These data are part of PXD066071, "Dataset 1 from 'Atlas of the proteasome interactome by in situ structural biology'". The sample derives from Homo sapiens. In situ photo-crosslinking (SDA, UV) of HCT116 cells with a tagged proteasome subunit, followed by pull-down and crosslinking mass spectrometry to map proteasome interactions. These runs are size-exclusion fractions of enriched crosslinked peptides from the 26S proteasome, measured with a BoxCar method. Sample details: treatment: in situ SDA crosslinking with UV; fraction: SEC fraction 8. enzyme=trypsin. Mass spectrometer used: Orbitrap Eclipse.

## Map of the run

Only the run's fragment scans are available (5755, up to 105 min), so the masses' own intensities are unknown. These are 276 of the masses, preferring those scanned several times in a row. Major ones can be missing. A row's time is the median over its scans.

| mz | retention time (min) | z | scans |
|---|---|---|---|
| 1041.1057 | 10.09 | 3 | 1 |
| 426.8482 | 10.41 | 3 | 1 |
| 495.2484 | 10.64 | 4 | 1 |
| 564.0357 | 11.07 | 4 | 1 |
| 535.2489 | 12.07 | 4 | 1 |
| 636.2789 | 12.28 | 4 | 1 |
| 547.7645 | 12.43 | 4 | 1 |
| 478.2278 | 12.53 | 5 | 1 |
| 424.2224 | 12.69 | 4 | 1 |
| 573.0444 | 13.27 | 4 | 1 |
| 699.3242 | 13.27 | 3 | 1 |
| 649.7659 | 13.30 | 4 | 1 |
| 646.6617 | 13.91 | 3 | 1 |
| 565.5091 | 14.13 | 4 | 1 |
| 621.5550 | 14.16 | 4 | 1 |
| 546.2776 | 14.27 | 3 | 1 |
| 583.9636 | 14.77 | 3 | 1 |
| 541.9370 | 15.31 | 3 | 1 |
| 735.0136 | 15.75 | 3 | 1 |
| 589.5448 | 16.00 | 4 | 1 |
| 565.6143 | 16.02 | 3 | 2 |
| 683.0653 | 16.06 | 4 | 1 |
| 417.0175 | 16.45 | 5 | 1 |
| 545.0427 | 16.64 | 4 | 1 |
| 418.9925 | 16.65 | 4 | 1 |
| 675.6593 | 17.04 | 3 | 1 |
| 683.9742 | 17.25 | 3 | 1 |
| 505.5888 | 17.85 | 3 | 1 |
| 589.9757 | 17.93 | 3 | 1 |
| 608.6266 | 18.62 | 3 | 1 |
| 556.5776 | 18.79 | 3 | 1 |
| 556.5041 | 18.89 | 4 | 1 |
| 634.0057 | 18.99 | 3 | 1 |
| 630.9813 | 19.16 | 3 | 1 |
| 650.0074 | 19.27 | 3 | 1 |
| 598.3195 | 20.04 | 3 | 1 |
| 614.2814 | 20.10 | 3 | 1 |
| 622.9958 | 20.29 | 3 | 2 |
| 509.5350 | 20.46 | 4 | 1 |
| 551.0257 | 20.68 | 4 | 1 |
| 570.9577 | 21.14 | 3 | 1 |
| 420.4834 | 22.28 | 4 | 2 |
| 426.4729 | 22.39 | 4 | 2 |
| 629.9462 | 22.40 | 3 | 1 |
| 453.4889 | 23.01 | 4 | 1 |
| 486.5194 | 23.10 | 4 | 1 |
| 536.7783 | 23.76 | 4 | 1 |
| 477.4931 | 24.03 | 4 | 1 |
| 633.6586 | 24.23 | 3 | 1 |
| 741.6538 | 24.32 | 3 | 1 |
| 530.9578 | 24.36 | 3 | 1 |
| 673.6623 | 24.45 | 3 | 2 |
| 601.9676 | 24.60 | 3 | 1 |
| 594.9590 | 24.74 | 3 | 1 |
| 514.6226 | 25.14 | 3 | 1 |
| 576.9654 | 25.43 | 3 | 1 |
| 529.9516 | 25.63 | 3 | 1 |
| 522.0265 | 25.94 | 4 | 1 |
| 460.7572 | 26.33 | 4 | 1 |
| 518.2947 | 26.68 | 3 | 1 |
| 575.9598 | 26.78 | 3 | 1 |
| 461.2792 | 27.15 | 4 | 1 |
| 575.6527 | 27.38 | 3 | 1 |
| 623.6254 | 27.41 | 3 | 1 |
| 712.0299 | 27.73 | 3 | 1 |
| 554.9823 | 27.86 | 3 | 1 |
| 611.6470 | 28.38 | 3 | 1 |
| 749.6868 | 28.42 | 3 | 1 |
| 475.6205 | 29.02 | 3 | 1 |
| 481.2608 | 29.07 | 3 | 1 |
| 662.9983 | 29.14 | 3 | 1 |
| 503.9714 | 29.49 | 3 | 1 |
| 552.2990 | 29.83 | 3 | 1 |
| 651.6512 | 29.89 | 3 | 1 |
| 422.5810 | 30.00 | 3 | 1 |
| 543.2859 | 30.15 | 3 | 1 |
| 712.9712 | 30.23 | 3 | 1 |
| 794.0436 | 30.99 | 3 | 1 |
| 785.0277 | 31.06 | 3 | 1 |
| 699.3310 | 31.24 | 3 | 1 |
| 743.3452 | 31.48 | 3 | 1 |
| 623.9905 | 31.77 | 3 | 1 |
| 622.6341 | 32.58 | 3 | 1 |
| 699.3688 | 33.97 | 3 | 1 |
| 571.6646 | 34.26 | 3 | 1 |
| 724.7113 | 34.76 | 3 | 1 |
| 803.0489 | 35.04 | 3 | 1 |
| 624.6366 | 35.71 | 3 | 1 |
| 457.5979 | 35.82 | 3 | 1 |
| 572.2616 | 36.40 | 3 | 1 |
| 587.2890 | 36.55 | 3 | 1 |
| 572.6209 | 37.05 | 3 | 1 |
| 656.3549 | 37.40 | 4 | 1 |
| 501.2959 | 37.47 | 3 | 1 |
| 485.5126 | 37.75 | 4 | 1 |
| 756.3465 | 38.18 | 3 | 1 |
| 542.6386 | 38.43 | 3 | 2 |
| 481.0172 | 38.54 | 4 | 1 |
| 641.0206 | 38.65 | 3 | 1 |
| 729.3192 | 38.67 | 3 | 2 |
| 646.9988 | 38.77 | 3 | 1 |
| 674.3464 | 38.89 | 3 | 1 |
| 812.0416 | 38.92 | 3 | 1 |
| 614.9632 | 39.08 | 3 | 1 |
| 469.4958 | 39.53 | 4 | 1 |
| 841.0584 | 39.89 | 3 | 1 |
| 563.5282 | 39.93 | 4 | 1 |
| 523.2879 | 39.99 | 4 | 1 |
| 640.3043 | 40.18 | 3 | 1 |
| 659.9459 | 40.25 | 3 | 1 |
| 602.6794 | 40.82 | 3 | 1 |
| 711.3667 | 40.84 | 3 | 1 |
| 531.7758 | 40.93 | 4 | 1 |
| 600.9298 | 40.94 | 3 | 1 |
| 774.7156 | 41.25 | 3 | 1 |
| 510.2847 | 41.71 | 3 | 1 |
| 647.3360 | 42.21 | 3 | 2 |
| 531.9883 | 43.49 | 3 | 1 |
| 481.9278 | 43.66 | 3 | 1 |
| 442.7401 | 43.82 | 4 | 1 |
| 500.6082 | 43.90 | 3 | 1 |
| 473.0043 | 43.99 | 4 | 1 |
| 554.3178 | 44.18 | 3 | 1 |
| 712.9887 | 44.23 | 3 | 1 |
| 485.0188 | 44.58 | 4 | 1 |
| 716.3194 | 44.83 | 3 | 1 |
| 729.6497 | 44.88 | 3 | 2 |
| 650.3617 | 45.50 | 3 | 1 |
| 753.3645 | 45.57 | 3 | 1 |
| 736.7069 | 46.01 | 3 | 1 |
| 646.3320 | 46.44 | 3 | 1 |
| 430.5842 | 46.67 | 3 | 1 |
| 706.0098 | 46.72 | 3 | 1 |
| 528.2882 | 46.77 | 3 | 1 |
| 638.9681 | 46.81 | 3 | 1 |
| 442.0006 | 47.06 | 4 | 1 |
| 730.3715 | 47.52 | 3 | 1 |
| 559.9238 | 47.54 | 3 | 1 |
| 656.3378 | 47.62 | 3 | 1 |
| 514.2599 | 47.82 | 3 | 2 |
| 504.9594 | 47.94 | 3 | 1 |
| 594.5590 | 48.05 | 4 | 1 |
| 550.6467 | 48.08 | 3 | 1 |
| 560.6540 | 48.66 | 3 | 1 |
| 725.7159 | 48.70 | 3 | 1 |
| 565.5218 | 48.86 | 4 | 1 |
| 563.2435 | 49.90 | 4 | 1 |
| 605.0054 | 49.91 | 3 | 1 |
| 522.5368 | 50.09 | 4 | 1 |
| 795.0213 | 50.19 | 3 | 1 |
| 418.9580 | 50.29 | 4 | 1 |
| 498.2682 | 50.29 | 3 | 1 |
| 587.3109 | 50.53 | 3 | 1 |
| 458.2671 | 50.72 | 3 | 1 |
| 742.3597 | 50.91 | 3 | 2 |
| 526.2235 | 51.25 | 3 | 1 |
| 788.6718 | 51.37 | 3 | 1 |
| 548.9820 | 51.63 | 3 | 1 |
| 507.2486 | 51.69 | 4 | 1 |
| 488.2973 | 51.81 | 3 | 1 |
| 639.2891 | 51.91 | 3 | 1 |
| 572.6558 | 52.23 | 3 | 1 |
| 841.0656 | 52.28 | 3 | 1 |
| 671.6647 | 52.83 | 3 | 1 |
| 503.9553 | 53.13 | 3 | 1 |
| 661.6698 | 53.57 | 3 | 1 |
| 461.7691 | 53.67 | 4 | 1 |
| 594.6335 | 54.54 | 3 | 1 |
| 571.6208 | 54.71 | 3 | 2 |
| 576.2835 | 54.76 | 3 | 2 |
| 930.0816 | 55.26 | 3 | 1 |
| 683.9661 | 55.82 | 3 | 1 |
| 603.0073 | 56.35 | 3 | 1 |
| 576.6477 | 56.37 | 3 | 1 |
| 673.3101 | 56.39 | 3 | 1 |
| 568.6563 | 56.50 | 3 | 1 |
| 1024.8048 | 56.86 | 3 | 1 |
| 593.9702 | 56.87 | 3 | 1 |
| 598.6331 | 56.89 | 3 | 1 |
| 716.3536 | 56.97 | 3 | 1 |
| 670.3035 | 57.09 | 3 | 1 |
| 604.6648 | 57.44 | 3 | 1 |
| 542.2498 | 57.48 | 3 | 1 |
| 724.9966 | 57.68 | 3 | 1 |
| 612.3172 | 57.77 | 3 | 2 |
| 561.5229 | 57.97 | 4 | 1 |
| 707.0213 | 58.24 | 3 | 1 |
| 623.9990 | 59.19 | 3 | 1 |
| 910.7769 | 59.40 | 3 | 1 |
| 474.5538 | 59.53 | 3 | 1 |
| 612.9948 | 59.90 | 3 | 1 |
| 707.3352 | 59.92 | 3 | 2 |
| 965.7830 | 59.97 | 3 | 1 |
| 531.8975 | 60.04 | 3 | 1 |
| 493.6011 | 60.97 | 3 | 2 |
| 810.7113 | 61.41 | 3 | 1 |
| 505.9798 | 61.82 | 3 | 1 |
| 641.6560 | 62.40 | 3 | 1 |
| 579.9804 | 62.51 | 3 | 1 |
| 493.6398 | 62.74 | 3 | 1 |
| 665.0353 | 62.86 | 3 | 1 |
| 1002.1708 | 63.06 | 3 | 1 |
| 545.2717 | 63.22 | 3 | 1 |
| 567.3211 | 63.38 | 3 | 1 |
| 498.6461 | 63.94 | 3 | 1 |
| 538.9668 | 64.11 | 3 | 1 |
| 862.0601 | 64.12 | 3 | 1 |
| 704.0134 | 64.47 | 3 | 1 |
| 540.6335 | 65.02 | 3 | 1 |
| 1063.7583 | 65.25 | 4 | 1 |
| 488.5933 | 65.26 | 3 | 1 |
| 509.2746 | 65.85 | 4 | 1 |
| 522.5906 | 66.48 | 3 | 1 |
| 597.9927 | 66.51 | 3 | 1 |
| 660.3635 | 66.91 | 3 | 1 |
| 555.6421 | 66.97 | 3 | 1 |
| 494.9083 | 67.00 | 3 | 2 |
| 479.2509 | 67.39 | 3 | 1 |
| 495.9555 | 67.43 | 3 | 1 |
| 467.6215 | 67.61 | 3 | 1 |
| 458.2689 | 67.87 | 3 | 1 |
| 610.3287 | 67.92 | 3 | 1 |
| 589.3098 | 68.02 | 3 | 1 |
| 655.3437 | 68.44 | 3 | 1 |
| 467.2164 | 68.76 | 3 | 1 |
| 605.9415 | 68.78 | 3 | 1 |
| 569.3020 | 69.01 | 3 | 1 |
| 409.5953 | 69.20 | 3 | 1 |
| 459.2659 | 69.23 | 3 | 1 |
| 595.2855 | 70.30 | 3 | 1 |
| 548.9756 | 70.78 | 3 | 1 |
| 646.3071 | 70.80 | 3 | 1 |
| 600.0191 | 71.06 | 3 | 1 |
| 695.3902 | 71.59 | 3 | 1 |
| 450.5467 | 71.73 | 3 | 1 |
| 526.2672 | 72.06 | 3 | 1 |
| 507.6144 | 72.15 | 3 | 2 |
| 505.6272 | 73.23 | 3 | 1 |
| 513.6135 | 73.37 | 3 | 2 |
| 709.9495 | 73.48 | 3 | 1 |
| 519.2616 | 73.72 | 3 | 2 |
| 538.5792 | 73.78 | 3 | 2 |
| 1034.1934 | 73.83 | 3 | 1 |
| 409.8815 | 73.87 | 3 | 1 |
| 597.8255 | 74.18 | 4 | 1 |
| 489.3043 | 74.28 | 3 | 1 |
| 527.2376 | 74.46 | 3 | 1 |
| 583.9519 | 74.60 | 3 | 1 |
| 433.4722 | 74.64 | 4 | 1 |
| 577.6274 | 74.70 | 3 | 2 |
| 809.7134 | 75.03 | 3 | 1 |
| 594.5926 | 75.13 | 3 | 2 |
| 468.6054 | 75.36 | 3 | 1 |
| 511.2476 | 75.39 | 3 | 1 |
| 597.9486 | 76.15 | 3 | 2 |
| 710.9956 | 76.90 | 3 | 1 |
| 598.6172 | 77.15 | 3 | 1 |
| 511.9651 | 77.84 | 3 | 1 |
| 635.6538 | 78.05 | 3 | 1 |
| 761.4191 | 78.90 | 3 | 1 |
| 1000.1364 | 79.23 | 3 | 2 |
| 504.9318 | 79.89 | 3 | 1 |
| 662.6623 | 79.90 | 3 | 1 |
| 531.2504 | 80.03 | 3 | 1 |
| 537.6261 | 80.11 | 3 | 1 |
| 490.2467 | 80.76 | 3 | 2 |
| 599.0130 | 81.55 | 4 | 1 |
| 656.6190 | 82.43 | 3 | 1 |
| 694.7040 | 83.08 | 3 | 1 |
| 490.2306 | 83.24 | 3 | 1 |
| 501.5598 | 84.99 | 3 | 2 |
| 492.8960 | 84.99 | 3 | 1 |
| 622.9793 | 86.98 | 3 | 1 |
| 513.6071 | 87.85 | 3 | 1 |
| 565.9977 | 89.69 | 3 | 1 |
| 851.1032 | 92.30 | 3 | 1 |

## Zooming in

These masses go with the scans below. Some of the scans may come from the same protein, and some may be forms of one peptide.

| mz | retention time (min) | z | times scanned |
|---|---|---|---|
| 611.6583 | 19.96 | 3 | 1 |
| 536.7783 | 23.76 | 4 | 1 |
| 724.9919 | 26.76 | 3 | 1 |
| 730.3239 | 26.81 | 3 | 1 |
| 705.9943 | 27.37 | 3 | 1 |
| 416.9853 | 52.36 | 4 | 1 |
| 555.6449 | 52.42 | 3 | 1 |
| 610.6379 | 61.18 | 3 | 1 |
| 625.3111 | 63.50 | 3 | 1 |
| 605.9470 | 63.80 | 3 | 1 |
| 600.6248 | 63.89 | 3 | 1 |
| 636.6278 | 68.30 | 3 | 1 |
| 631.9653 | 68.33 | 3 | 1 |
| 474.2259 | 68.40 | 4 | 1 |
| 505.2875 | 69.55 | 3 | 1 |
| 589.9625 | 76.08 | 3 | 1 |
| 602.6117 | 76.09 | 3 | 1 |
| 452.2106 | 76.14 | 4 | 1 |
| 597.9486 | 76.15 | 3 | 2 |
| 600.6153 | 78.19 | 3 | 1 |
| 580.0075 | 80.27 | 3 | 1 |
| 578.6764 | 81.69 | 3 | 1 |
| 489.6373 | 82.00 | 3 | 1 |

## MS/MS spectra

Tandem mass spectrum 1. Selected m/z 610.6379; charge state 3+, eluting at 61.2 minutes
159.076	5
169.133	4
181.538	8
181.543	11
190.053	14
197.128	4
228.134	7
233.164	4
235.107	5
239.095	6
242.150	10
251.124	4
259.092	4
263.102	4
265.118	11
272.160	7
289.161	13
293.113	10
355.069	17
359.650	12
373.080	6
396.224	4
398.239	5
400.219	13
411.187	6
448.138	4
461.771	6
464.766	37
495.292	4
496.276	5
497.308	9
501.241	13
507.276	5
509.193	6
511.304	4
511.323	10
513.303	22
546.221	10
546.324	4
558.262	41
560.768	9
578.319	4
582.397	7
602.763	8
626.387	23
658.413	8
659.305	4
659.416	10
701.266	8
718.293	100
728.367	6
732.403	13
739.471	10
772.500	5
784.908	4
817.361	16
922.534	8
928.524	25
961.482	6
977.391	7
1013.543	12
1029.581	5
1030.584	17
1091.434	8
Best candidate: SALQIIINC[Carbamidomethyl]VC[Carbamidomethyl]GPDNR 99%
Source protein: DDB1- and CUL4-associated factor 1 (DCAF1, Q9Y4B6)
Peak annotations: 718.293 -> y(6), 558.262 -> y(5), 626.387 -> b(6), 513.303 -> b(5), 817.361 -> y(7), 501.241 -> y(4), 289.161 -> y(2), 400.219 -> b(4), 359.650 -> y(6)²⁺, 1013.543 -> b(9), 242.150 -> int. LQ, 546.221 -> y(9)²⁺, 739.471 -> b(7), 602.763 -> y(10)²⁺, 1091.434 -> y(9), 701.266 -> y(6)-NH3, 228.134 -> int. IN, 272.160 -> b(3), 977.391 -> y(8), 159.076 -> b(2), 496.276 -> b(5)-NH3, 659.305 -> y(11)²⁺, 495.292 -> b(5)-H2O, 251.124 -> y(4)²⁺

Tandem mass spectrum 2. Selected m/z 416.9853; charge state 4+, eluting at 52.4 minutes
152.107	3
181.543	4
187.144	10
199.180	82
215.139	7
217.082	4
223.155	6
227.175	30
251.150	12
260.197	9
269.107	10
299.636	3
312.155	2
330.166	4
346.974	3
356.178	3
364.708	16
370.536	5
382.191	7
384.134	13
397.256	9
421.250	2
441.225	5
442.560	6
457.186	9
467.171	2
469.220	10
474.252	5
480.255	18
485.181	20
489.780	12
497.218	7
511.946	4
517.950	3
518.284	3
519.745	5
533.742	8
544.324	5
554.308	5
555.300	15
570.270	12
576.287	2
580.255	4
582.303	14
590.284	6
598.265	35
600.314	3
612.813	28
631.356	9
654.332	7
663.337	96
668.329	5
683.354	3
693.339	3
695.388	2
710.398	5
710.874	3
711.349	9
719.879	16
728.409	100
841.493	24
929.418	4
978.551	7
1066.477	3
Best candidate: ILLTDMHLPSFHLK 99%
Source protein: T-complex protein 11-like protein 1 (TCP11L1, Q9NUJ3)
Peak annotations: 728.409 -> y(6), 663.337 -> y(11)²⁺, 199.180 -> a(2), 227.175 -> b(2), 612.813 -> y(10)²⁺, 841.493 -> y(7), 485.181 -> int. TDMH, 480.255 -> y(12)³⁺, 364.708 -> y(6)²⁺, 719.879 -> y(12)²⁺, 555.300 -> y(9)²⁺, 582.303 -> int. PSFHL, 384.134 -> int. DMH, 489.780 -> y(8)²⁺, 251.150 -> int. HL, 469.220 -> int. PSFH, 187.144 -> int. LT-CO, 269.107 -> int. MH, 397.256 -> y(3), 260.197 -> y(2), 631.356 -> y(5), 382.191 -> int. MHL, 654.332 -> y(11)-H2O²⁺, 215.139 -> int. LT, 978.551 -> y(8), 497.218 -> int. DMHL, 223.155 -> int. HL-CO, 442.560 -> y(11)³⁺, 370.536 -> y(9)³⁺, 544.324 -> y(4), 710.398 -> y(6)-H2O, 217.082 -> int. TD, 330.166 -> int. LTD, 710.874 -> y(12)-H2O²⁺, 518.284 -> y(13)³⁺ M+1, 517.950 -> y(13)³⁺, 421.250 -> y(7)²⁺, 312.155 -> int. LTD-H2O

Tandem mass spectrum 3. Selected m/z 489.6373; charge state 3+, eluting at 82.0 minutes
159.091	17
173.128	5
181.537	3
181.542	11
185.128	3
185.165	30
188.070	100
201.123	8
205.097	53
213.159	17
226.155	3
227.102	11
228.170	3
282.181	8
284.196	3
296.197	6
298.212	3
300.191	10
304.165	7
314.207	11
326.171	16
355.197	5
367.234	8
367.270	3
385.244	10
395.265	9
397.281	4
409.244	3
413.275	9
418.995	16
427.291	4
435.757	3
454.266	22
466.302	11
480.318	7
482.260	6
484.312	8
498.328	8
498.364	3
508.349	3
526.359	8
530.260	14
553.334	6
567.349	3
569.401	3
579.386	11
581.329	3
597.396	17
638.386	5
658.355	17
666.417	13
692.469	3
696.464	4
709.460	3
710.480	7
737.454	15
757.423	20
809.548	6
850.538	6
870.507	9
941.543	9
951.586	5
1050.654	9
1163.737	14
Best candidate: VLSLLALVKPEVW 99%
Source protein: Proteasome activator complex subunit 2 (PSME2, Q9UL46)
Peak annotations: 205.097 -> y(1), 185.165 -> a(2), 454.266 -> int. VKPE, 757.423 -> y(6), 213.159 -> b(2), 159.091 -> immonium W, 597.396 -> b(6), 658.355 -> y(5), 326.171 -> int. PEV, 1163.737 -> b(11), 530.260 -> y(4), 227.102 -> int. PE, 579.386 -> b(6)-H2O, 314.207 -> int. LSL, 300.191 -> b(3), 385.244 -> int. SLLA, 395.265 -> b(4)-H2O, 413.275 -> b(4), 870.507 -> y(7), 941.543 -> y(8), 201.123 -> int. LS, 282.181 -> b(3)-H2O, 526.359 -> b(5), 304.165 -> y(2), 710.480 -> b(7), 809.548 -> b(8), 296.197 -> int. LSL-H2O, 173.128 -> int. LS-CO, 355.197 -> int. KPE, 427.291 -> int. LSLL, 397.281 -> int. LALV, 298.212 -> int. LLA, 498.364 -> a(5), 185.128 -> int. LA, 569.401 -> a(6), 435.757 -> y(7)²⁺, 508.349 -> b(5)-H2O, 692.469 -> b(7)-H2O, 284.196 -> int. ALV, 228.170 -> int. VK, 226.155 -> int. KP

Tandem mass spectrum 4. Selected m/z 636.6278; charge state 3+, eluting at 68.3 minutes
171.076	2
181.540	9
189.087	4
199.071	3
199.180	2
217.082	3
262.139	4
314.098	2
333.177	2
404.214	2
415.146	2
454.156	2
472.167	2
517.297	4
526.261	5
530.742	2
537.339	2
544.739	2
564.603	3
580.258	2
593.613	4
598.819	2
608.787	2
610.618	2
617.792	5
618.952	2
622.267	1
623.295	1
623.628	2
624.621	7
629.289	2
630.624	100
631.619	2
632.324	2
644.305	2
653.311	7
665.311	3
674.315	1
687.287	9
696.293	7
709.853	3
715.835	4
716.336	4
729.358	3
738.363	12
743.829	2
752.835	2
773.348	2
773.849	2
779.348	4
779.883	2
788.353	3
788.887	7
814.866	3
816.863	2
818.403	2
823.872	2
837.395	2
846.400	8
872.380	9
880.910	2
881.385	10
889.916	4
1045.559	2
Best candidate: no reliable match

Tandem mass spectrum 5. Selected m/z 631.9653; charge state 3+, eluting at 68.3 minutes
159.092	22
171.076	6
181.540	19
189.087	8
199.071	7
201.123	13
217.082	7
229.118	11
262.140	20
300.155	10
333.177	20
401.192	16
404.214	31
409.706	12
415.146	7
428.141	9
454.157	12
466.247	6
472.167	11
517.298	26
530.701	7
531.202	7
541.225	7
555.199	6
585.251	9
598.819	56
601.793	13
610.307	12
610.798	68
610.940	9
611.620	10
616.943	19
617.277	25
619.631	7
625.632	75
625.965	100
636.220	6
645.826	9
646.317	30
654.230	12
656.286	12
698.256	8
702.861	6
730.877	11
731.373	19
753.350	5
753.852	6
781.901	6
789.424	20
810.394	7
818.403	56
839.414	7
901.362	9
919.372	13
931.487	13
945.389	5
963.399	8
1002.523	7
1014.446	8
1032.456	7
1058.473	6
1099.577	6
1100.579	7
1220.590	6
Best candidate: no reliable match

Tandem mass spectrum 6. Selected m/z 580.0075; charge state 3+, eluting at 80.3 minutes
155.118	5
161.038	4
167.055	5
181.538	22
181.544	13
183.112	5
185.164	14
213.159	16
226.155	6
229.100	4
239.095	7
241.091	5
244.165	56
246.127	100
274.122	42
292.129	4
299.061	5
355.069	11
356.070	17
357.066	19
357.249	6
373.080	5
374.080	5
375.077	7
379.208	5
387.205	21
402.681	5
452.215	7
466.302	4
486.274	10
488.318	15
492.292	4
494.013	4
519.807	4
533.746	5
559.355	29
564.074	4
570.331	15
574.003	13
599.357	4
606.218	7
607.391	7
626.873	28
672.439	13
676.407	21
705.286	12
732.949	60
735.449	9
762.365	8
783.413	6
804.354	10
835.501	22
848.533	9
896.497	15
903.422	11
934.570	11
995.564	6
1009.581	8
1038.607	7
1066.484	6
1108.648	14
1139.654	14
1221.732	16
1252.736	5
Best candidate: C[Carbamidomethyl]ILVITW[Trp->Kynurenin]IQHLIPK 90%
Source protein: Proteasome activator complex subunit 2 (PSME2, Q9UL46)
Peak annotations: 246.127 -> a(2), 732.949 -> y(12)²⁺, 244.165 -> y(2), 274.122 -> b(2), 626.873 -> y(10)²⁺, 676.407 -> y(11)²⁺, 387.205 -> b(3), 213.159 -> int. LV, 570.331 -> y(9)²⁺, 185.164 -> int. LV-CO, 1139.654 -> y(9), 574.003 -> precursor-H2O³⁺, 486.274 -> b(4), 848.533 -> y(7), 735.449 -> y(6), 607.391 -> y(5), 1038.607 -> y(8), 226.155 -> y(2)-H2O, 357.249 -> y(3), 1252.736 -> y(10), 379.208 -> int. IQH, 599.357 -> b(5), 492.292 -> int. IQHL, 519.807 -> y(8)²⁺, 292.129 -> int. TW[Trp->Kynurenin]

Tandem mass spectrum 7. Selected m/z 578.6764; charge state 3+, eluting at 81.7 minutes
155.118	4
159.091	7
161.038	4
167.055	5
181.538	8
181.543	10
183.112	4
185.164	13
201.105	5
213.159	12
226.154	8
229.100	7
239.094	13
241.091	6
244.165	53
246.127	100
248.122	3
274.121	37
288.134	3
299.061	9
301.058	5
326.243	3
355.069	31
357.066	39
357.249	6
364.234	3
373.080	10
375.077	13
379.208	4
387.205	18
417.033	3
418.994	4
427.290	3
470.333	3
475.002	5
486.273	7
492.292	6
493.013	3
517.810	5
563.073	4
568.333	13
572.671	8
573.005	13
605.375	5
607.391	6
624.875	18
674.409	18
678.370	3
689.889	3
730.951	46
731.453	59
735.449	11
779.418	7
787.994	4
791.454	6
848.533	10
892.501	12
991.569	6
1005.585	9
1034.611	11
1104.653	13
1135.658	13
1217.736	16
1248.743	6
Relative to scan 6, this peptide measures about 3.99 Da lighter. Recurring here: that scan's b(2), b(3), b(4), y(2), y(3), y(5), y(6) and y(7). Shifted by that mass, divided by the ion's charge: scan 6's y(8) to 1034.611, y(8)²⁺ to 517.810, y(9) to 1135.658, y(9)²⁺ to 568.333, y(10) to 1248.743.
Best candidate: C[Carbamidomethyl]ILVITWIQHLIPK 99%
Source protein: Proteasome activator complex subunit 2 (PSME2, Q9UL46)
Peak annotations: 246.127 -> a(2), 731.453 -> y(12)²⁺ M+1, 244.165 -> y(2), 730.951 -> y(12)²⁺, 274.121 -> b(2), 387.205 -> b(3), 674.409 -> y(11)²⁺, 624.875 -> y(10)²⁺, 1135.658 -> y(9), 573.005 -> precursor-NH3³⁺, 185.164 -> int. LV-CO, 568.333 -> y(9)²⁺, 213.159 -> int. LV, 1034.611 -> y(8), 735.449 -> y(6), 848.533 -> y(7), 226.154 -> y(2)-H2O, 572.671 -> precursor-H2O³⁺, 159.091 -> immonium W, 486.273 -> b(4), 357.249 -> y(3), 607.391 -> y(5), 1248.743 -> y(10), 492.292 -> int. IQHL, 517.810 -> y(8)²⁺, 379.208 -> int. IQH, 288.134 -> int. TW, 326.243 -> int. ILV, 470.333 -> y(4), 364.234 -> int. HLI, 427.290 -> int. LVIT

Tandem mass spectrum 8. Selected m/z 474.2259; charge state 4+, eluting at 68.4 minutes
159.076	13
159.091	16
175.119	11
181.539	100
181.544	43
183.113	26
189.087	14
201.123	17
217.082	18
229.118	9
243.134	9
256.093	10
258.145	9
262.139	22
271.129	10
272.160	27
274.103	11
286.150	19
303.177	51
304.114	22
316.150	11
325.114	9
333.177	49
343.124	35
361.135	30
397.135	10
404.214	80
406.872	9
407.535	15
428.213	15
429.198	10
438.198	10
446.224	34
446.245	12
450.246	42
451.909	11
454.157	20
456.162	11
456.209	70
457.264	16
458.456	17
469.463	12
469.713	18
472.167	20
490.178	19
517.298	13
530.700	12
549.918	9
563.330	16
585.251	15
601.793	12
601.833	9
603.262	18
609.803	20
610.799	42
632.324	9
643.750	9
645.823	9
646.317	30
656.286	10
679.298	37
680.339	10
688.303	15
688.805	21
Best candidate: ESDTGLAPPALWDLAADK and an aluminium ion in place of three protons (+23.958 Da), position not fixed by the fragments 90%
Source protein: 26S proteasome regulatory subunit 7 (PSMC2, P35998)
Peak annotations: 404.214 -> y(4), 333.177 -> y(3), 610.799 -> y(11)²⁺, 646.317 -> y(12)²⁺, 361.135 -> int. SDTG, 272.160 -> int. TGL, 304.114 -> a(3), 262.139 -> y(2), 472.167 -> b(5)-H2O, 490.178 -> b(5), 217.082 -> b(2), 469.713 -> y(8)-NH3²⁺, 603.262 -> b(6), 159.091 -> immonium W, 585.251 -> b(6)-H2O, 189.087 -> a(2), 517.298 -> y(5), 601.793 -> y(11)-H2O²⁺, 274.103 -> int. DTG, 316.150 -> y(3)-NH3, 656.286 -> y(6), 256.093 -> int. DTG-H2O

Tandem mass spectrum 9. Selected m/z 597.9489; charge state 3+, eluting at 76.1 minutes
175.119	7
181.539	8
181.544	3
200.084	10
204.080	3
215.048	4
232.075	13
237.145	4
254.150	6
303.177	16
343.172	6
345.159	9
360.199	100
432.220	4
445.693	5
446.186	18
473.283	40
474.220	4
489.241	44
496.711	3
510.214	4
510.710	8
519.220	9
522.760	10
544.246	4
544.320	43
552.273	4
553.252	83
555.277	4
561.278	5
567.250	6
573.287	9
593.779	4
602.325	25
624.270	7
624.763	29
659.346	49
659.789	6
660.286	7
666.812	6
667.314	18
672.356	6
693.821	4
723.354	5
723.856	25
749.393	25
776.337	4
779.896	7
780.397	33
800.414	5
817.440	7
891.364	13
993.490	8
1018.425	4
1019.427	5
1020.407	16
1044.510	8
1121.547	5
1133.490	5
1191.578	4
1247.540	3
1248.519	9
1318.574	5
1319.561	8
Best candidate: AC[Carbamidomethyl]LIFFDEIDAIGGAR, carrying an aluminium ion in place of three protons (+23.958 Da) at an undetermined site 90%
Source protein: 26S proteasome regulatory subunit 7 (PSMC2, P35998)
Peak annotations: 360.199 -> y(4), 659.346 -> y(7), 544.320 -> y(6), 473.283 -> y(5), 1020.407 -> b(8), 303.177 -> y(3), 232.075 -> b(2), 891.364 -> b(7), 1248.519 -> b(10), 345.159 -> b(3), 1319.561 -> b(11), 175.119 -> y(1), 343.172 -> y(4)-NH3, 1133.490 -> b(9), 237.145 -> y(5)²⁺, 204.080 -> a(2)

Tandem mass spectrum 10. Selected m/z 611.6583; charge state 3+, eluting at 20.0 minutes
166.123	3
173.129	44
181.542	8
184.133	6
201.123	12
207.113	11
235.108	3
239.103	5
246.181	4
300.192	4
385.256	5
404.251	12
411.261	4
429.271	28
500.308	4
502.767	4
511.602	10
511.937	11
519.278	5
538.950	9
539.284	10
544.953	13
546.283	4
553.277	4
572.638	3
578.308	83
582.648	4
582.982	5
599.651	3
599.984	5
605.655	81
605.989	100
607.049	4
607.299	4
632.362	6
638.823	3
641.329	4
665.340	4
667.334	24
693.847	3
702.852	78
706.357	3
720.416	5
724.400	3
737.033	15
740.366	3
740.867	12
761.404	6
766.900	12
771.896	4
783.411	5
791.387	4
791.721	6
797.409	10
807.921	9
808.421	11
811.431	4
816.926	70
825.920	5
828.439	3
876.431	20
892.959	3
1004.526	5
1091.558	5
Best candidate: not identified

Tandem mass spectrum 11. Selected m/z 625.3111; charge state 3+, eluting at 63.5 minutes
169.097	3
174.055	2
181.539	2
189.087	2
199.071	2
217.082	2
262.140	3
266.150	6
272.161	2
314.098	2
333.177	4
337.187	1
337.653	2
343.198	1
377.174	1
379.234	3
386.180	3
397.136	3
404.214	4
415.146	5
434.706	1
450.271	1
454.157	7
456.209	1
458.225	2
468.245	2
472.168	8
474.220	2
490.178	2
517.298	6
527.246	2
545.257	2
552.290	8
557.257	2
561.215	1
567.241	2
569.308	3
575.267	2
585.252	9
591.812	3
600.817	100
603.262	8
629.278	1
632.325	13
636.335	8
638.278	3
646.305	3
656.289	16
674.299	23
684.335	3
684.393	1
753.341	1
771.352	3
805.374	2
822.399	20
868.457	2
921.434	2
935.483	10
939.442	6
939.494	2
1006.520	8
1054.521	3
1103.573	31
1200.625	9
Against scan 8, the neutral mass is about 19.96 Da lighter. Shared peaks include scan 8's b(2), b(5), b(6), y(2), y(3), y(4) and y(5). Shifted by that mass, divided by the ion's charge: scan 8's y(11)²⁺ to 600.817, y(12)²⁺ to 636.335.
Best candidate: ESDTGLAPPALW[Trp->Kynurenin]DLAADK 90%
Source protein: 26S proteasome regulatory subunit 7 (PSMC2, P35998)
Peak annotations: 600.817 -> y(11)²⁺, 1103.573 -> y(10), 674.299 -> b(7), 822.399 -> y(7), 656.289 -> b(7)-H2O, 632.325 -> y(6), 935.483 -> y(8), 585.252 -> b(6)-H2O, 1200.625 -> y(11), 603.262 -> b(6), 552.290 -> y(10)²⁺, 636.335 -> y(12)²⁺, 472.168 -> b(5)-H2O, 1006.520 -> y(9), 266.150 -> int. APP, 517.298 -> y(5), 939.442 -> b(10), 415.146 -> b(4)-H2O, 404.214 -> y(4), 333.177 -> y(3), 684.335 -> int. PPALW[Trp->Kynurenin]D, 262.140 -> y(2), 379.234 -> int. LAPP, 646.305 -> a(7), 569.308 -> int. PPALW[Trp->Kynurenin], 591.812 -> y(11)-H2O²⁺, 169.097 -> int. AP, 771.352 -> b(8), 490.178 -> b(5), 272.161 -> int. TGL, 217.082 -> b(2), 314.098 -> b(3)-H2O, 805.374 -> y(7)-NH3, 575.267 -> a(6), 189.087 -> a(2), 199.071 -> b(2)-H2O, 468.245 -> y(8)²⁺, 921.434 -> b(10)-H2O, 343.198 -> int. TGLA, 337.187 -> int. APPA, 753.341 -> b(8)-H2O

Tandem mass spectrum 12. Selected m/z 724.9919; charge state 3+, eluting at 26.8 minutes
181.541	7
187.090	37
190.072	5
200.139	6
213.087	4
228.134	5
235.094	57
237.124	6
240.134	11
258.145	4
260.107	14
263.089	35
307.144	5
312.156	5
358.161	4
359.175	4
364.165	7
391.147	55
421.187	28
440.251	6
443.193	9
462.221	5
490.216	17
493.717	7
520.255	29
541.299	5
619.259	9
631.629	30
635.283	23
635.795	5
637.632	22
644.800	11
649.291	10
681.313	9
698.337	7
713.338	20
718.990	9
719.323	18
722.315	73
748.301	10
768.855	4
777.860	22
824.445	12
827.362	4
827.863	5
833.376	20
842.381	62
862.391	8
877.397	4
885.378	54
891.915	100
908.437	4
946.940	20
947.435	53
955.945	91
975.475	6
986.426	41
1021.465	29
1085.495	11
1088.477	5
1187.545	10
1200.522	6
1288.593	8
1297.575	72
Best candidate: MMQVEEKPDVTYSDVGGC[Carbamidomethyl]K 99%
Source protein: 26S proteasome regulatory subunit 7 (PSMC2, P35998)
Peak annotations: 891.915 -> y(16)²⁺, 955.945 -> y(17)²⁺, 722.315 -> y(7), 1297.575 -> y(12), 842.381 -> y(15)²⁺, 235.094 -> a(2), 391.147 -> b(3), 885.378 -> y(8), 947.435 -> y(17)-NH3²⁺, 986.426 -> y(9), 263.089 -> b(2), 520.255 -> y(5), 1021.465 -> y(18)²⁺, 421.187 -> y(4), 635.283 -> y(6), 777.860 -> y(14)²⁺, 637.632 -> y(17)³⁺, 833.376 -> y(15)-H2O²⁺, 946.940 -> y(17)-H2O²⁺, 713.338 -> y(13)²⁺, 719.323 -> precursor-NH3³⁺, 490.216 -> b(4), 260.107 -> int. MQ, 240.134 -> int. EK-H2O, 1085.495 -> y(10), 644.800 -> b(11)²⁺, 1187.545 -> b(10), 649.291 -> y(12)²⁺, 748.301 -> b(6), 443.193 -> y(8)²⁺, 681.313 -> y(18)³⁺, 619.259 -> b(5), 718.990 -> precursor-H2O³⁺, 1288.593 -> b(11), 493.717 -> y(9)²⁺, 364.165 -> y(3), 200.139 -> int. QV-CO, 440.251 -> int. KPDV, 1200.522 -> y(11), 827.863 -> b(14)²⁺ M+1, 1088.477 -> b(9), 228.134 -> int. QV, 462.221 -> a(4), 307.144 -> y(2), 635.795 -> b(11)-H2O²⁺, 312.156 -> int. PDV, 359.175 -> int. MQV, 768.855 -> y(14)-H2O²⁺, 827.362 -> b(14)²⁺, 258.145 -> int. EK, 358.161 -> int. VEE, 213.087 -> int. PD

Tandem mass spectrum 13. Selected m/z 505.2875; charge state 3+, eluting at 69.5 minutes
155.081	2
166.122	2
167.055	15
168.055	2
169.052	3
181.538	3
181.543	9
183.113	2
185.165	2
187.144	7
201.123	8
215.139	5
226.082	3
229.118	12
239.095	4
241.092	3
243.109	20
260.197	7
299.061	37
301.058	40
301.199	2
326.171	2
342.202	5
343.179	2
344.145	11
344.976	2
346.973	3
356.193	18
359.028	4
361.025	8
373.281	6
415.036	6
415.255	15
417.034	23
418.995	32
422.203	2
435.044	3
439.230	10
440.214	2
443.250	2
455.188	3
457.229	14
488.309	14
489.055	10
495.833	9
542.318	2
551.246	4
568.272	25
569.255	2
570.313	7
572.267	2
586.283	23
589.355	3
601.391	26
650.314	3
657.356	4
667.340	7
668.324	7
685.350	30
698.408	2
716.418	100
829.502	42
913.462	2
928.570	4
Best candidate: NQITEVLDLDLIK 99%
Source protein: T-complex protein 11-like protein 1 (TCP11L1, Q9NUJ3)
Peak annotations: 716.418 -> y(6), 829.502 -> y(7), 685.350 -> b(6), 601.391 -> y(5), 568.272 -> b(5)-H2O, 586.283 -> b(5), 243.109 -> b(2), 356.193 -> b(3), 415.255 -> y(7)²⁺, 488.309 -> y(4), 457.229 -> int. EVLD, 229.118 -> int. EV, 344.145 -> int. DLD, 439.230 -> b(4)-H2O, 201.123 -> int. EV-CO, 668.324 -> b(6)-NH3, 187.144 -> y(3)²⁺, 667.340 -> b(6)-H2O, 260.197 -> y(2), 373.281 -> y(3), 215.139 -> int. IT, 342.202 -> int. EVL, 928.570 -> y(8), 657.356 -> a(6), 226.082 -> b(2)-NH3, 443.250 -> int. ITEV, 913.462 -> b(8), 698.408 -> y(6)-H2O, 440.214 -> b(4)-NH3, 569.255 -> b(5)-NH3, 301.199 -> y(5)²⁺

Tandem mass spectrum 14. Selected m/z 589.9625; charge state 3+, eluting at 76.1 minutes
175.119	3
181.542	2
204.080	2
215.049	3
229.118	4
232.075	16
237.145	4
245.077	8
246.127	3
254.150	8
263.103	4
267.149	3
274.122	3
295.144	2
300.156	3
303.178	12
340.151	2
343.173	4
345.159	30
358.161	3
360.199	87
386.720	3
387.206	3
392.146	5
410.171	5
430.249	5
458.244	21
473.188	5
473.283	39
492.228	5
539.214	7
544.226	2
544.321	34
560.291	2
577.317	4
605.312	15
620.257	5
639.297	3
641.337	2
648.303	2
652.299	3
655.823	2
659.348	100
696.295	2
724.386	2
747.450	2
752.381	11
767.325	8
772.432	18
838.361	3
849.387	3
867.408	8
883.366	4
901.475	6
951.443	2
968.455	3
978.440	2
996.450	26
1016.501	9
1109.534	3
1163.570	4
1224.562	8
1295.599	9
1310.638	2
Against scan 9, the neutral mass is about 23.96 Da lighter. The peaks in common include scan 9's b(3), y(1), y(3), y(4), y(5), y(5)²⁺, y(6) and y(7). Moved by the same mass: scan 9's b(7) to 867.408, b(8) to 996.450, b(9) to 1109.534, b(10) to 1224.562, b(11) to 1295.599.
Best candidate: AC[Carbamidomethyl]LIFFDEIDAIGGAR 99%
Source protein: 26S proteasome regulatory subunit 7 (PSMC2, P35998)
Peak annotations: 659.348 -> y(7), 360.199 -> y(4), 473.283 -> y(5), 544.321 -> y(6), 345.159 -> b(3), 996.450 -> b(8), 458.244 -> b(4), 772.432 -> y(8), 232.075 -> b(2), 605.312 -> b(5), 303.178 -> y(3), 752.381 -> b(6), 1016.501 -> y(10), 1295.599 -> b(11), 245.077 -> int. DE, 1224.562 -> b(10), 867.408 -> b(7), 539.214 -> int. FFDE, 901.475 -> y(9), 473.188 -> int. DEID, 430.249 -> a(4), 410.171 -> int. FFD, 392.146 -> int. FDE, 343.173 -> y(4)-NH3, 577.317 -> a(5), 1163.570 -> y(11), 263.103 -> int. FD, 237.145 -> y(5)²⁺, 229.118 -> int. ID, 175.119 -> y(1), 267.149 -> int. FF-CO, 246.127 -> int. C[Carbamidomethyl]L-CO, 387.206 -> int. C[Carbamidomethyl]LI, 358.161 -> int. DEI, 1109.534 -> b(9), 386.720 -> y(8)²⁺, 300.156 -> int. IDA, 274.122 -> int. C[Carbamidomethyl]L, 968.455 -> a(8), 724.386 -> a(6), 978.440 -> b(8)-H2O, 655.823 -> y(12)²⁺, 204.080 -> a(2), 1310.638 -> y(12), 641.337 -> y(7)-H2O, 295.144 -> int. FF, 340.151 -> int. DEI-H2O

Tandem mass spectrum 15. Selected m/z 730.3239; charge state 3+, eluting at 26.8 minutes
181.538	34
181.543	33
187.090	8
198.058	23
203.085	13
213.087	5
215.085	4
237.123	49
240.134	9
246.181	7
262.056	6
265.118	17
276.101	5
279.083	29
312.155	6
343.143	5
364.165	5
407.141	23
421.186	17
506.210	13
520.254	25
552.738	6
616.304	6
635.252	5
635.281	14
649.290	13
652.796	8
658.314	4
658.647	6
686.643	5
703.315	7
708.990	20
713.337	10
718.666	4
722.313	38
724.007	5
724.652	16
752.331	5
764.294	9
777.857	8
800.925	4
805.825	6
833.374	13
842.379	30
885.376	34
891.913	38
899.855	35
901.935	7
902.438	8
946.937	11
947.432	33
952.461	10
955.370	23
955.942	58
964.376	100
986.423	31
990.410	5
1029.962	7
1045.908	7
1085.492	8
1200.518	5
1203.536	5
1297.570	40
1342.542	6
Against scan 12, this peptide measures about 16.00 Da heavier. Recurring here: scan 12's y(10), y(11), y(12), y(12)²⁺, y(13)²⁺, y(15)²⁺, y(16)²⁺ and y(17)²⁺. Shifted by that mass: scan 12's b(2) to 279.083, b(3) to 407.141, b(4) to 506.210, b(5) to 635.252, b(6) to 764.294.
Best candidate: M[Oxidation]MQVEEKPDVTYSDVGGC[Carbamidomethyl]K 50%; or MM[Oxidation]QVEEKPDVTYSDVGGC[Carbamidomethyl]K 45%
Source protein: 26S proteasome regulatory subunit 7 (PSMC2, P35998)
Peak annotations, assuming the first: 955.942 -> y(17)²⁺, 237.123 -> int. TY-CO, 1297.570 -> y(12), 891.913 -> y(16)²⁺, 722.313 -> y(7), 885.376 -> y(8), 947.432 -> y(17)-NH3²⁺, 986.423 -> y(9), 842.379 -> y(15)²⁺, 279.083 -> b(2), 520.254 -> y(5), 407.141 -> b(3), 708.990 -> precursor-CH4SO³⁺, 265.118 -> int. TY, 421.186 -> y(4), 724.652 -> precursor-NH3³⁺, 635.281 -> y(6), 649.290 -> y(12)²⁺, 506.210 -> b(4), 833.374 -> y(15)-H2O²⁺, 946.937 -> y(17)-H2O²⁺, 713.337 -> y(13)²⁺, 764.294 -> b(6), 652.796 -> b(11)²⁺, 1085.492 -> y(10), 312.155 -> int. PDV, 552.738 -> b(9)²⁺, 213.087 -> int. PD, 343.143 -> b(3)-CH4SO, 1200.518 -> y(11), 1203.536 -> b(10), 364.165 -> y(3), 635.252 -> b(5), 215.085 -> b(2)-CH4SO

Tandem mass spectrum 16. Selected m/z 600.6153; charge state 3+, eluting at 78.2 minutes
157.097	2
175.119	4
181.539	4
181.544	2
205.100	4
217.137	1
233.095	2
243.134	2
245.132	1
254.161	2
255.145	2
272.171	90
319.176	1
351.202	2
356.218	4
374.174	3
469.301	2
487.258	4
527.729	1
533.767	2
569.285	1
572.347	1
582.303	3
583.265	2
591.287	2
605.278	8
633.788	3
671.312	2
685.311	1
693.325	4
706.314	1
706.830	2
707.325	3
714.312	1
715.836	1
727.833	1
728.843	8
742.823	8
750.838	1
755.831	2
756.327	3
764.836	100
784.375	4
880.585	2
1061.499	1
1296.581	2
Best candidate: TMLELINQLDGFDPR and a calcium ion in place of two protons (+37.947 Da), position not fixed by the fragments 90%
Source protein: 26S proteasome regulatory subunit 7 (PSMC2, P35998)
Peak annotations: 272.171 -> y(2), 175.119 -> y(1), 784.375 -> y(13)²⁺, 205.100 -> a(2), 233.095 -> b(2), 591.287 -> y(5), 255.145 -> y(2)-NH3, 254.161 -> y(2)-H2O, 706.314 -> y(6), 1061.499 -> y(9), 727.833 -> y(12)²⁺

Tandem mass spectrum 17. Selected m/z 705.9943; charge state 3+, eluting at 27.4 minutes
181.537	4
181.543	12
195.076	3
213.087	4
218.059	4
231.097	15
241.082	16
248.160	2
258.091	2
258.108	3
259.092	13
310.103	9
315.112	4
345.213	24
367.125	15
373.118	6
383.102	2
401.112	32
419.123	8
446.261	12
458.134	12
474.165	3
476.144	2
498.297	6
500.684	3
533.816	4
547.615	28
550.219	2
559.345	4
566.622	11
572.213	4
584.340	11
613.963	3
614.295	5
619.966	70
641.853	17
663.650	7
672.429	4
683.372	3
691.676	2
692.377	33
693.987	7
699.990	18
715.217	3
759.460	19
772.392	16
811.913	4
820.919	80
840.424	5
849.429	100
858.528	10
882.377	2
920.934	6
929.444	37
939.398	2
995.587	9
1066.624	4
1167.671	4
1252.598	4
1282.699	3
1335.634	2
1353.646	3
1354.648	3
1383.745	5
Best candidate: EEC[Carbamidomethyl]GPC[Carbamidomethyl]TDTAHVSLITPTK 99%
Source protein: AN1-type zinc finger protein 3 (ZFAND3, Q9H8U3)
Peak annotations: 849.429 -> y(16)²⁺, 820.919 -> y(15)²⁺, 619.966 -> y(17)³⁺, 929.444 -> y(17)²⁺, 692.377 -> y(13)²⁺, 401.112 -> b(3)-H2O, 345.213 -> y(3), 759.460 -> y(7), 699.990 -> precursor-H2O³⁺, 641.853 -> y(12)²⁺, 772.392 -> y(14)²⁺, 241.082 -> b(2)-H2O, 231.097 -> a(2), 259.092 -> b(2), 446.261 -> y(4), 458.134 -> b(4)-H2O, 566.622 -> y(16)³⁺, 584.340 -> y(11)²⁺, 858.528 -> y(8), 995.587 -> y(9), 419.123 -> b(3), 920.934 -> y(17)-NH3²⁺, 498.297 -> y(9)²⁺, 840.424 -> y(16)-H2O²⁺, 1383.745 -> y(13), 218.059 -> int. C[Carbamidomethyl]G, 533.816 -> y(10)²⁺, 811.913 -> y(15)-H2O²⁺, 1167.671 -> y(11), 315.112 -> int. C[Carbamidomethyl]GP, 559.345 -> y(5), 1066.624 -> y(10), 672.429 -> y(6), 1282.699 -> y(12), 683.372 -> y(13)-H2O²⁺, 715.217 -> b(6)-H2O, 474.165 -> int. PC[Carbamidomethyl]TD, 476.144 -> b(4), 258.091 -> int. PC[Carbamidomethyl], 248.160 -> y(2)

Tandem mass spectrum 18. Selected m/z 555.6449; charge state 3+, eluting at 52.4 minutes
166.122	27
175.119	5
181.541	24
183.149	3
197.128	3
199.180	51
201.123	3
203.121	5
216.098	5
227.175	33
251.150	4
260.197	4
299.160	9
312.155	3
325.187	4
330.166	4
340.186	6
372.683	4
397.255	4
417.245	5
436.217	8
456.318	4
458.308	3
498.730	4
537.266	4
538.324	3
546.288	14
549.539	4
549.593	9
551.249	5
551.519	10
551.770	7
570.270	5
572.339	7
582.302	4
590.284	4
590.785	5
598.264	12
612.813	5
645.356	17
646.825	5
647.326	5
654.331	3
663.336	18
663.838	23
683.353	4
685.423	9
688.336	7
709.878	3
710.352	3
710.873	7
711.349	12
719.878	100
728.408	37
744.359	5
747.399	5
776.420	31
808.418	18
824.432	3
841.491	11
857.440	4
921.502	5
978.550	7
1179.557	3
The same neutral mass as scan 2, in a different charge state and at about the same time. Recurring here: that scan's y(2), y(3), y(6), y(7), y(8), y(10)²⁺, y(11)²⁺ and y(12)²⁺.
Best candidate: ILLTDMHLPSFHLK 99%
Source protein: T-complex protein 11-like protein 1 (TCP11L1, Q9NUJ3)
Peak annotations: 719.878 -> y(12)²⁺, 199.180 -> a(2), 728.408 -> y(6), 227.175 -> b(2), 776.420 -> y(13)²⁺, 663.838 -> y(11)²⁺ M+1, 663.336 -> y(11)²⁺, 841.491 -> y(7), 710.873 -> y(12)-H2O²⁺, 978.550 -> y(8), 612.813 -> y(10)²⁺, 582.302 -> int. PSFHL, 397.255 -> y(3), 260.197 -> y(2), 251.150 -> int. HL, 330.166 -> int. LTD, 312.155 -> int. LTD-H2O, 654.331 -> y(11)-H2O²⁺, 824.432 -> b(7), 538.324 -> b(5)-H2O

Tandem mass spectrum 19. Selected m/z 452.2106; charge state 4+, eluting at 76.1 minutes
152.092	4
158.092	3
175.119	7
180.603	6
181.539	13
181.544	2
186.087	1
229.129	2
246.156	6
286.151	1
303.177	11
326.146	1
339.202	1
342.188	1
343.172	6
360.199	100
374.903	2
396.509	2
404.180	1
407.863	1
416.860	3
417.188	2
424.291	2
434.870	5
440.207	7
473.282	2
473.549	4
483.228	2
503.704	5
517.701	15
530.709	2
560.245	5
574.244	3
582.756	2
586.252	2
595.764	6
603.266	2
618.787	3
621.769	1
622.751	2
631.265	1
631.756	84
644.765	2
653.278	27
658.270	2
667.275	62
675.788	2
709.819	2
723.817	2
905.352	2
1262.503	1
Best candidate: AC[Carbamidomethyl]LIFFDEIDAIGGAR + a calcium ion in place of two protons (+37.947 Da) (site open) 40%
Source protein: 26S proteasome regulatory subunit 7 (PSMC2, P35998), if the peptide is right
Peak annotations: 360.199 -> y(4), 303.177 -> y(3), 175.119 -> y(1), 246.156 -> y(2), 343.172 -> y(4)-NH3, 180.603 -> y(4)²⁺, 152.092 -> y(3)²⁺, 158.092 -> y(1)-NH3, 229.129 -> y(2)-NH3, 905.352 -> b(7), 473.282 -> y(5), 286.151 -> y(3)-NH3, 342.188 -> y(4)-H2O, 186.087 -> int. GGA, 1262.503 -> b(10)

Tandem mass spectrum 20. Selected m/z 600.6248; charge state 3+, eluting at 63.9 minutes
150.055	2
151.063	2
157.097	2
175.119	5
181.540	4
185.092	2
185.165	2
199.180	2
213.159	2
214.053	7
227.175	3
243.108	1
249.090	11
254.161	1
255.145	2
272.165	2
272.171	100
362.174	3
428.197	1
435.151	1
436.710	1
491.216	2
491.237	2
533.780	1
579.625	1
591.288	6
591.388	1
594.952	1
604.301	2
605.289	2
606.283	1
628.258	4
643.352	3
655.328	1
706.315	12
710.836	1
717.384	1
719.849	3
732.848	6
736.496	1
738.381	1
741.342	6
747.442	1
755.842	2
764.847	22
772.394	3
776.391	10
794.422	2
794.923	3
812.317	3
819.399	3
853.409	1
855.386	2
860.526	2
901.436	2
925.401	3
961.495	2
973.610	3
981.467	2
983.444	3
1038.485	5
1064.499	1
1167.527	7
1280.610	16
Best candidate: not identified

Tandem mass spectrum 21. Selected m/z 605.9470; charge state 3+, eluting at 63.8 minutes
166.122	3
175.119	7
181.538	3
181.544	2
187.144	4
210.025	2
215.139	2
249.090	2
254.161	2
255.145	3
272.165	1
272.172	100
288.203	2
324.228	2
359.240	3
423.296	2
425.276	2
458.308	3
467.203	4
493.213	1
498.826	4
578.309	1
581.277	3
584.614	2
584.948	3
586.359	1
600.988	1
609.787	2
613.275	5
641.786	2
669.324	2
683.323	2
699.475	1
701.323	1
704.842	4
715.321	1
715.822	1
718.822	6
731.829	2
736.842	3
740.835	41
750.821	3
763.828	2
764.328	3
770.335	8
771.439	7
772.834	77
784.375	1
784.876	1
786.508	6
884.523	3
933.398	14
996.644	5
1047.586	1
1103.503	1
Best candidate: no reliable match

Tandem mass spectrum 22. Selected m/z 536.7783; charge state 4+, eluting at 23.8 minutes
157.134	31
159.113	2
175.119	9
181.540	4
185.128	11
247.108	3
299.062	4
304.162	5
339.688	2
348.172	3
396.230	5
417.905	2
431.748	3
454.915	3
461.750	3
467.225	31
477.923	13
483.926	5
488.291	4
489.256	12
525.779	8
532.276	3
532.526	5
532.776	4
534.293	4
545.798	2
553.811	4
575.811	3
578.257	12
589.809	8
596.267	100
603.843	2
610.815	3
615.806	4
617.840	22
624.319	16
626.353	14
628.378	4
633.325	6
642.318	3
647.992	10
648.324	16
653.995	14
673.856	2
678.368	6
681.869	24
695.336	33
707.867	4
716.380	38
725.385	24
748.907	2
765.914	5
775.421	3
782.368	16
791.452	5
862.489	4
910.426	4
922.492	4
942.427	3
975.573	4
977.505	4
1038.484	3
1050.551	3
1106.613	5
Best candidate: AISSIRPHLMQQSVEYER 99%
Source protein: T-complex protein 11-like protein 1 (TCP11L1, Q9NUJ3)
Peak annotations: 596.267 -> y(4), 716.380 -> b(13)-H2O²⁺, 695.336 -> y(5), 157.134 -> a(2), 467.225 -> y(3), 681.869 -> b(12)²⁺, 725.385 -> b(13)²⁺, 617.840 -> b(11)²⁺, 782.368 -> y(6), 653.995 -> y(16)³⁺, 578.257 -> y(4)-H2O, 185.128 -> b(2), 175.119 -> y(1), 304.162 -> y(2), 1106.613 -> b(10), 483.926 -> b(13)³⁺, 765.914 -> b(14)-H2O²⁺, 532.526 -> precursor-NH3⁴⁺, 975.573 -> b(9), 553.811 -> b(10)²⁺, 488.291 -> b(9)²⁺, 628.378 -> b(6), 910.426 -> y(7), 862.489 -> b(8), 532.776 -> precursor-NH3⁴⁺ M+1, 454.915 -> b(12)³⁺, 348.172 -> y(5)²⁺, 431.748 -> b(8)²⁺, 1038.484 -> y(8), 532.276 -> precursor-H2O⁴⁺

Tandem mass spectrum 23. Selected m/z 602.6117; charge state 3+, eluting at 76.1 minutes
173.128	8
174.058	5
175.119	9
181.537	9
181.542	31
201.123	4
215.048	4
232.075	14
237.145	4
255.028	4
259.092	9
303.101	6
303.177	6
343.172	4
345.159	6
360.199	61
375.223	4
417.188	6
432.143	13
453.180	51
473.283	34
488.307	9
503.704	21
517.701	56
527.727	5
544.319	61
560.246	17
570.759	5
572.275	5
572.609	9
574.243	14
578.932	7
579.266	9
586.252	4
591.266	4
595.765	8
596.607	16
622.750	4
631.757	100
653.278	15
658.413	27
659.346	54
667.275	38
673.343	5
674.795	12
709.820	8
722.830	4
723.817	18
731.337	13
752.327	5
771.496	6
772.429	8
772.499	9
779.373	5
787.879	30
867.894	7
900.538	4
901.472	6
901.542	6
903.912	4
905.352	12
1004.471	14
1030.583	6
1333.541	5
Compared with scan 14, the neutral mass is about 37.95 Da heavier. Shared peaks include scan 14's y(3), y(4), y(5), y(5)²⁺, y(6), y(7), y(8) and y(9). Shifted by that mass, divided by the ion's charge: that scan's b(7) to 905.352, b(11) to 1333.541, y(12)²⁺ to 674.795.
Best candidate: AC[Carbamidomethyl]LIFFDEIDAIGGAR plus a calcium ion in place of two protons (+37.947 Da), site not determined 90%
Source protein: 26S proteasome regulatory subunit 7 (PSMC2, P35998)
Peak annotations: 360.199 -> y(4), 544.319 -> y(6), 659.346 -> y(7), 473.283 -> y(5), 787.879 -> y(14)²⁺, 596.607 -> precursor-H2O³⁺, 232.075 -> b(2), 731.337 -> y(13)²⁺, 674.795 -> y(12)²⁺, 905.352 -> b(7), 175.119 -> y(1), 579.266 -> y(15)³⁺ M+1, 772.429 -> y(8), 578.932 -> y(15)³⁺, 867.894 -> y(15)²⁺, 901.472 -> y(9), 303.177 -> y(3), 345.159 -> b(3), 1333.541 -> b(11), 527.727 -> y(10)²⁺, 237.145 -> y(5)²⁺, 343.172 -> y(4)-NH3, 722.830 -> y(13)-NH3²⁺

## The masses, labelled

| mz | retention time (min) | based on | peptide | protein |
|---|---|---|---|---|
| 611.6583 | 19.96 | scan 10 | unassigned | - |
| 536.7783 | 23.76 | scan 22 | AISSIRPHLMQQSVEYER | TCP11L1 |
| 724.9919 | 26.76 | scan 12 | MMQVEEKPDVTYSDVGGC[Carbamidomethyl]K | PSMC2 |
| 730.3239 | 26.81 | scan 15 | M[Oxidation]MQVEEKPDVTYSDVGGC[Carbamidomethyl]K (site uncertain) | PSMC2 |
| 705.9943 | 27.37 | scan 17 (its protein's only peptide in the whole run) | EEC[Carbamidomethyl]GPC[Carbamidomethyl]TDTAHVSLITPTK | ZFAND3 (rests on one peptide) |
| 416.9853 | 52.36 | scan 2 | ILLTDMHLPSFHLK | TCP11L1 |
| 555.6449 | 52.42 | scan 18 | ILLTDMHLPSFHLK | TCP11L1 |
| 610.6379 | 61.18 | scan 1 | SALQIIINC[Carbamidomethyl]VC[Carbamidomethyl]GPDNR | DCAF1 |
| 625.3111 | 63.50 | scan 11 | ESDTGLAPPALW[Trp->Kynurenin]DLAADK | PSMC2 |
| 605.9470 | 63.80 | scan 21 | unassigned | - |
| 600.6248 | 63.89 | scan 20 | unassigned | - |
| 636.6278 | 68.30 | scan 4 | unassigned | - |
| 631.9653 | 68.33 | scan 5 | unassigned | - |
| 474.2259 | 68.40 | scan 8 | ESDTGLAPPALWDLAADK + an aluminium ion in place of three protons (+23.958 Da) (site open) | PSMC2 |
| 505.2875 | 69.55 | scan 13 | NQITEVLDLDLIK | TCP11L1 |
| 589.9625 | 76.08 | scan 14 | AC[Carbamidomethyl]LIFFDEIDAIGGAR | PSMC2 |
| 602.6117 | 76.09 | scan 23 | AC[Carbamidomethyl]LIFFDEIDAIGGAR + a calcium ion in place of two protons (+37.947 Da) (site open) | PSMC2 |
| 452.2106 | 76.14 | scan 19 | AC[Carbamidomethyl]LIFFDEIDAIGGAR plus a calcium ion in place of two protons (+37.947 Da), site not determined (only a guess) | PSMC2, if the peptide is right |
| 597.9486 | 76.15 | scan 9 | AC[Carbamidomethyl]LIFFDEIDAIGGAR, carrying an aluminium ion in place of three protons (+23.958 Da) at an undetermined site | PSMC2 |
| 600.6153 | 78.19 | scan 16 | TMLELINQLDGFDPR, carrying a calcium ion in place of two protons (+37.947 Da) at an undetermined site | PSMC2 |
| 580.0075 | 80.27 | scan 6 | C[Carbamidomethyl]ILVITW[Trp->Kynurenin]IQHLIPK | PSME2 |
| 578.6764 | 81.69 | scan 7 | C[Carbamidomethyl]ILVITWIQHLIPK | PSME2 |
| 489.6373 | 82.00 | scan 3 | VLSLLALVKPEVW | PSME2 |

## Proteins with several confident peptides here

- Scans 2, 13, 18 and 22: 3 peptides of T-complex protein 11-like protein 1 (TCP11L1, Q9NUJ3). These scans cover residues 154-166, 230-247 and 377-390 of its 509 residues.
- Scans 3, 6 and 7: 2 peptides of Proteasome activator complex subunit 2 (PSME2, Q9UL46). These scans cover residues 100-112 and 118-131 of its 239 residues.
- Scans 8, 9, 11, 12, 14, 15, 16 and 23: 4 peptides of 26S proteasome regulatory subunit 7 (PSMC2, P35998). These scans cover residues 67-84, 163-181, 269-284 and 298-312 of its 433 residues. Scan 19 may belong here too.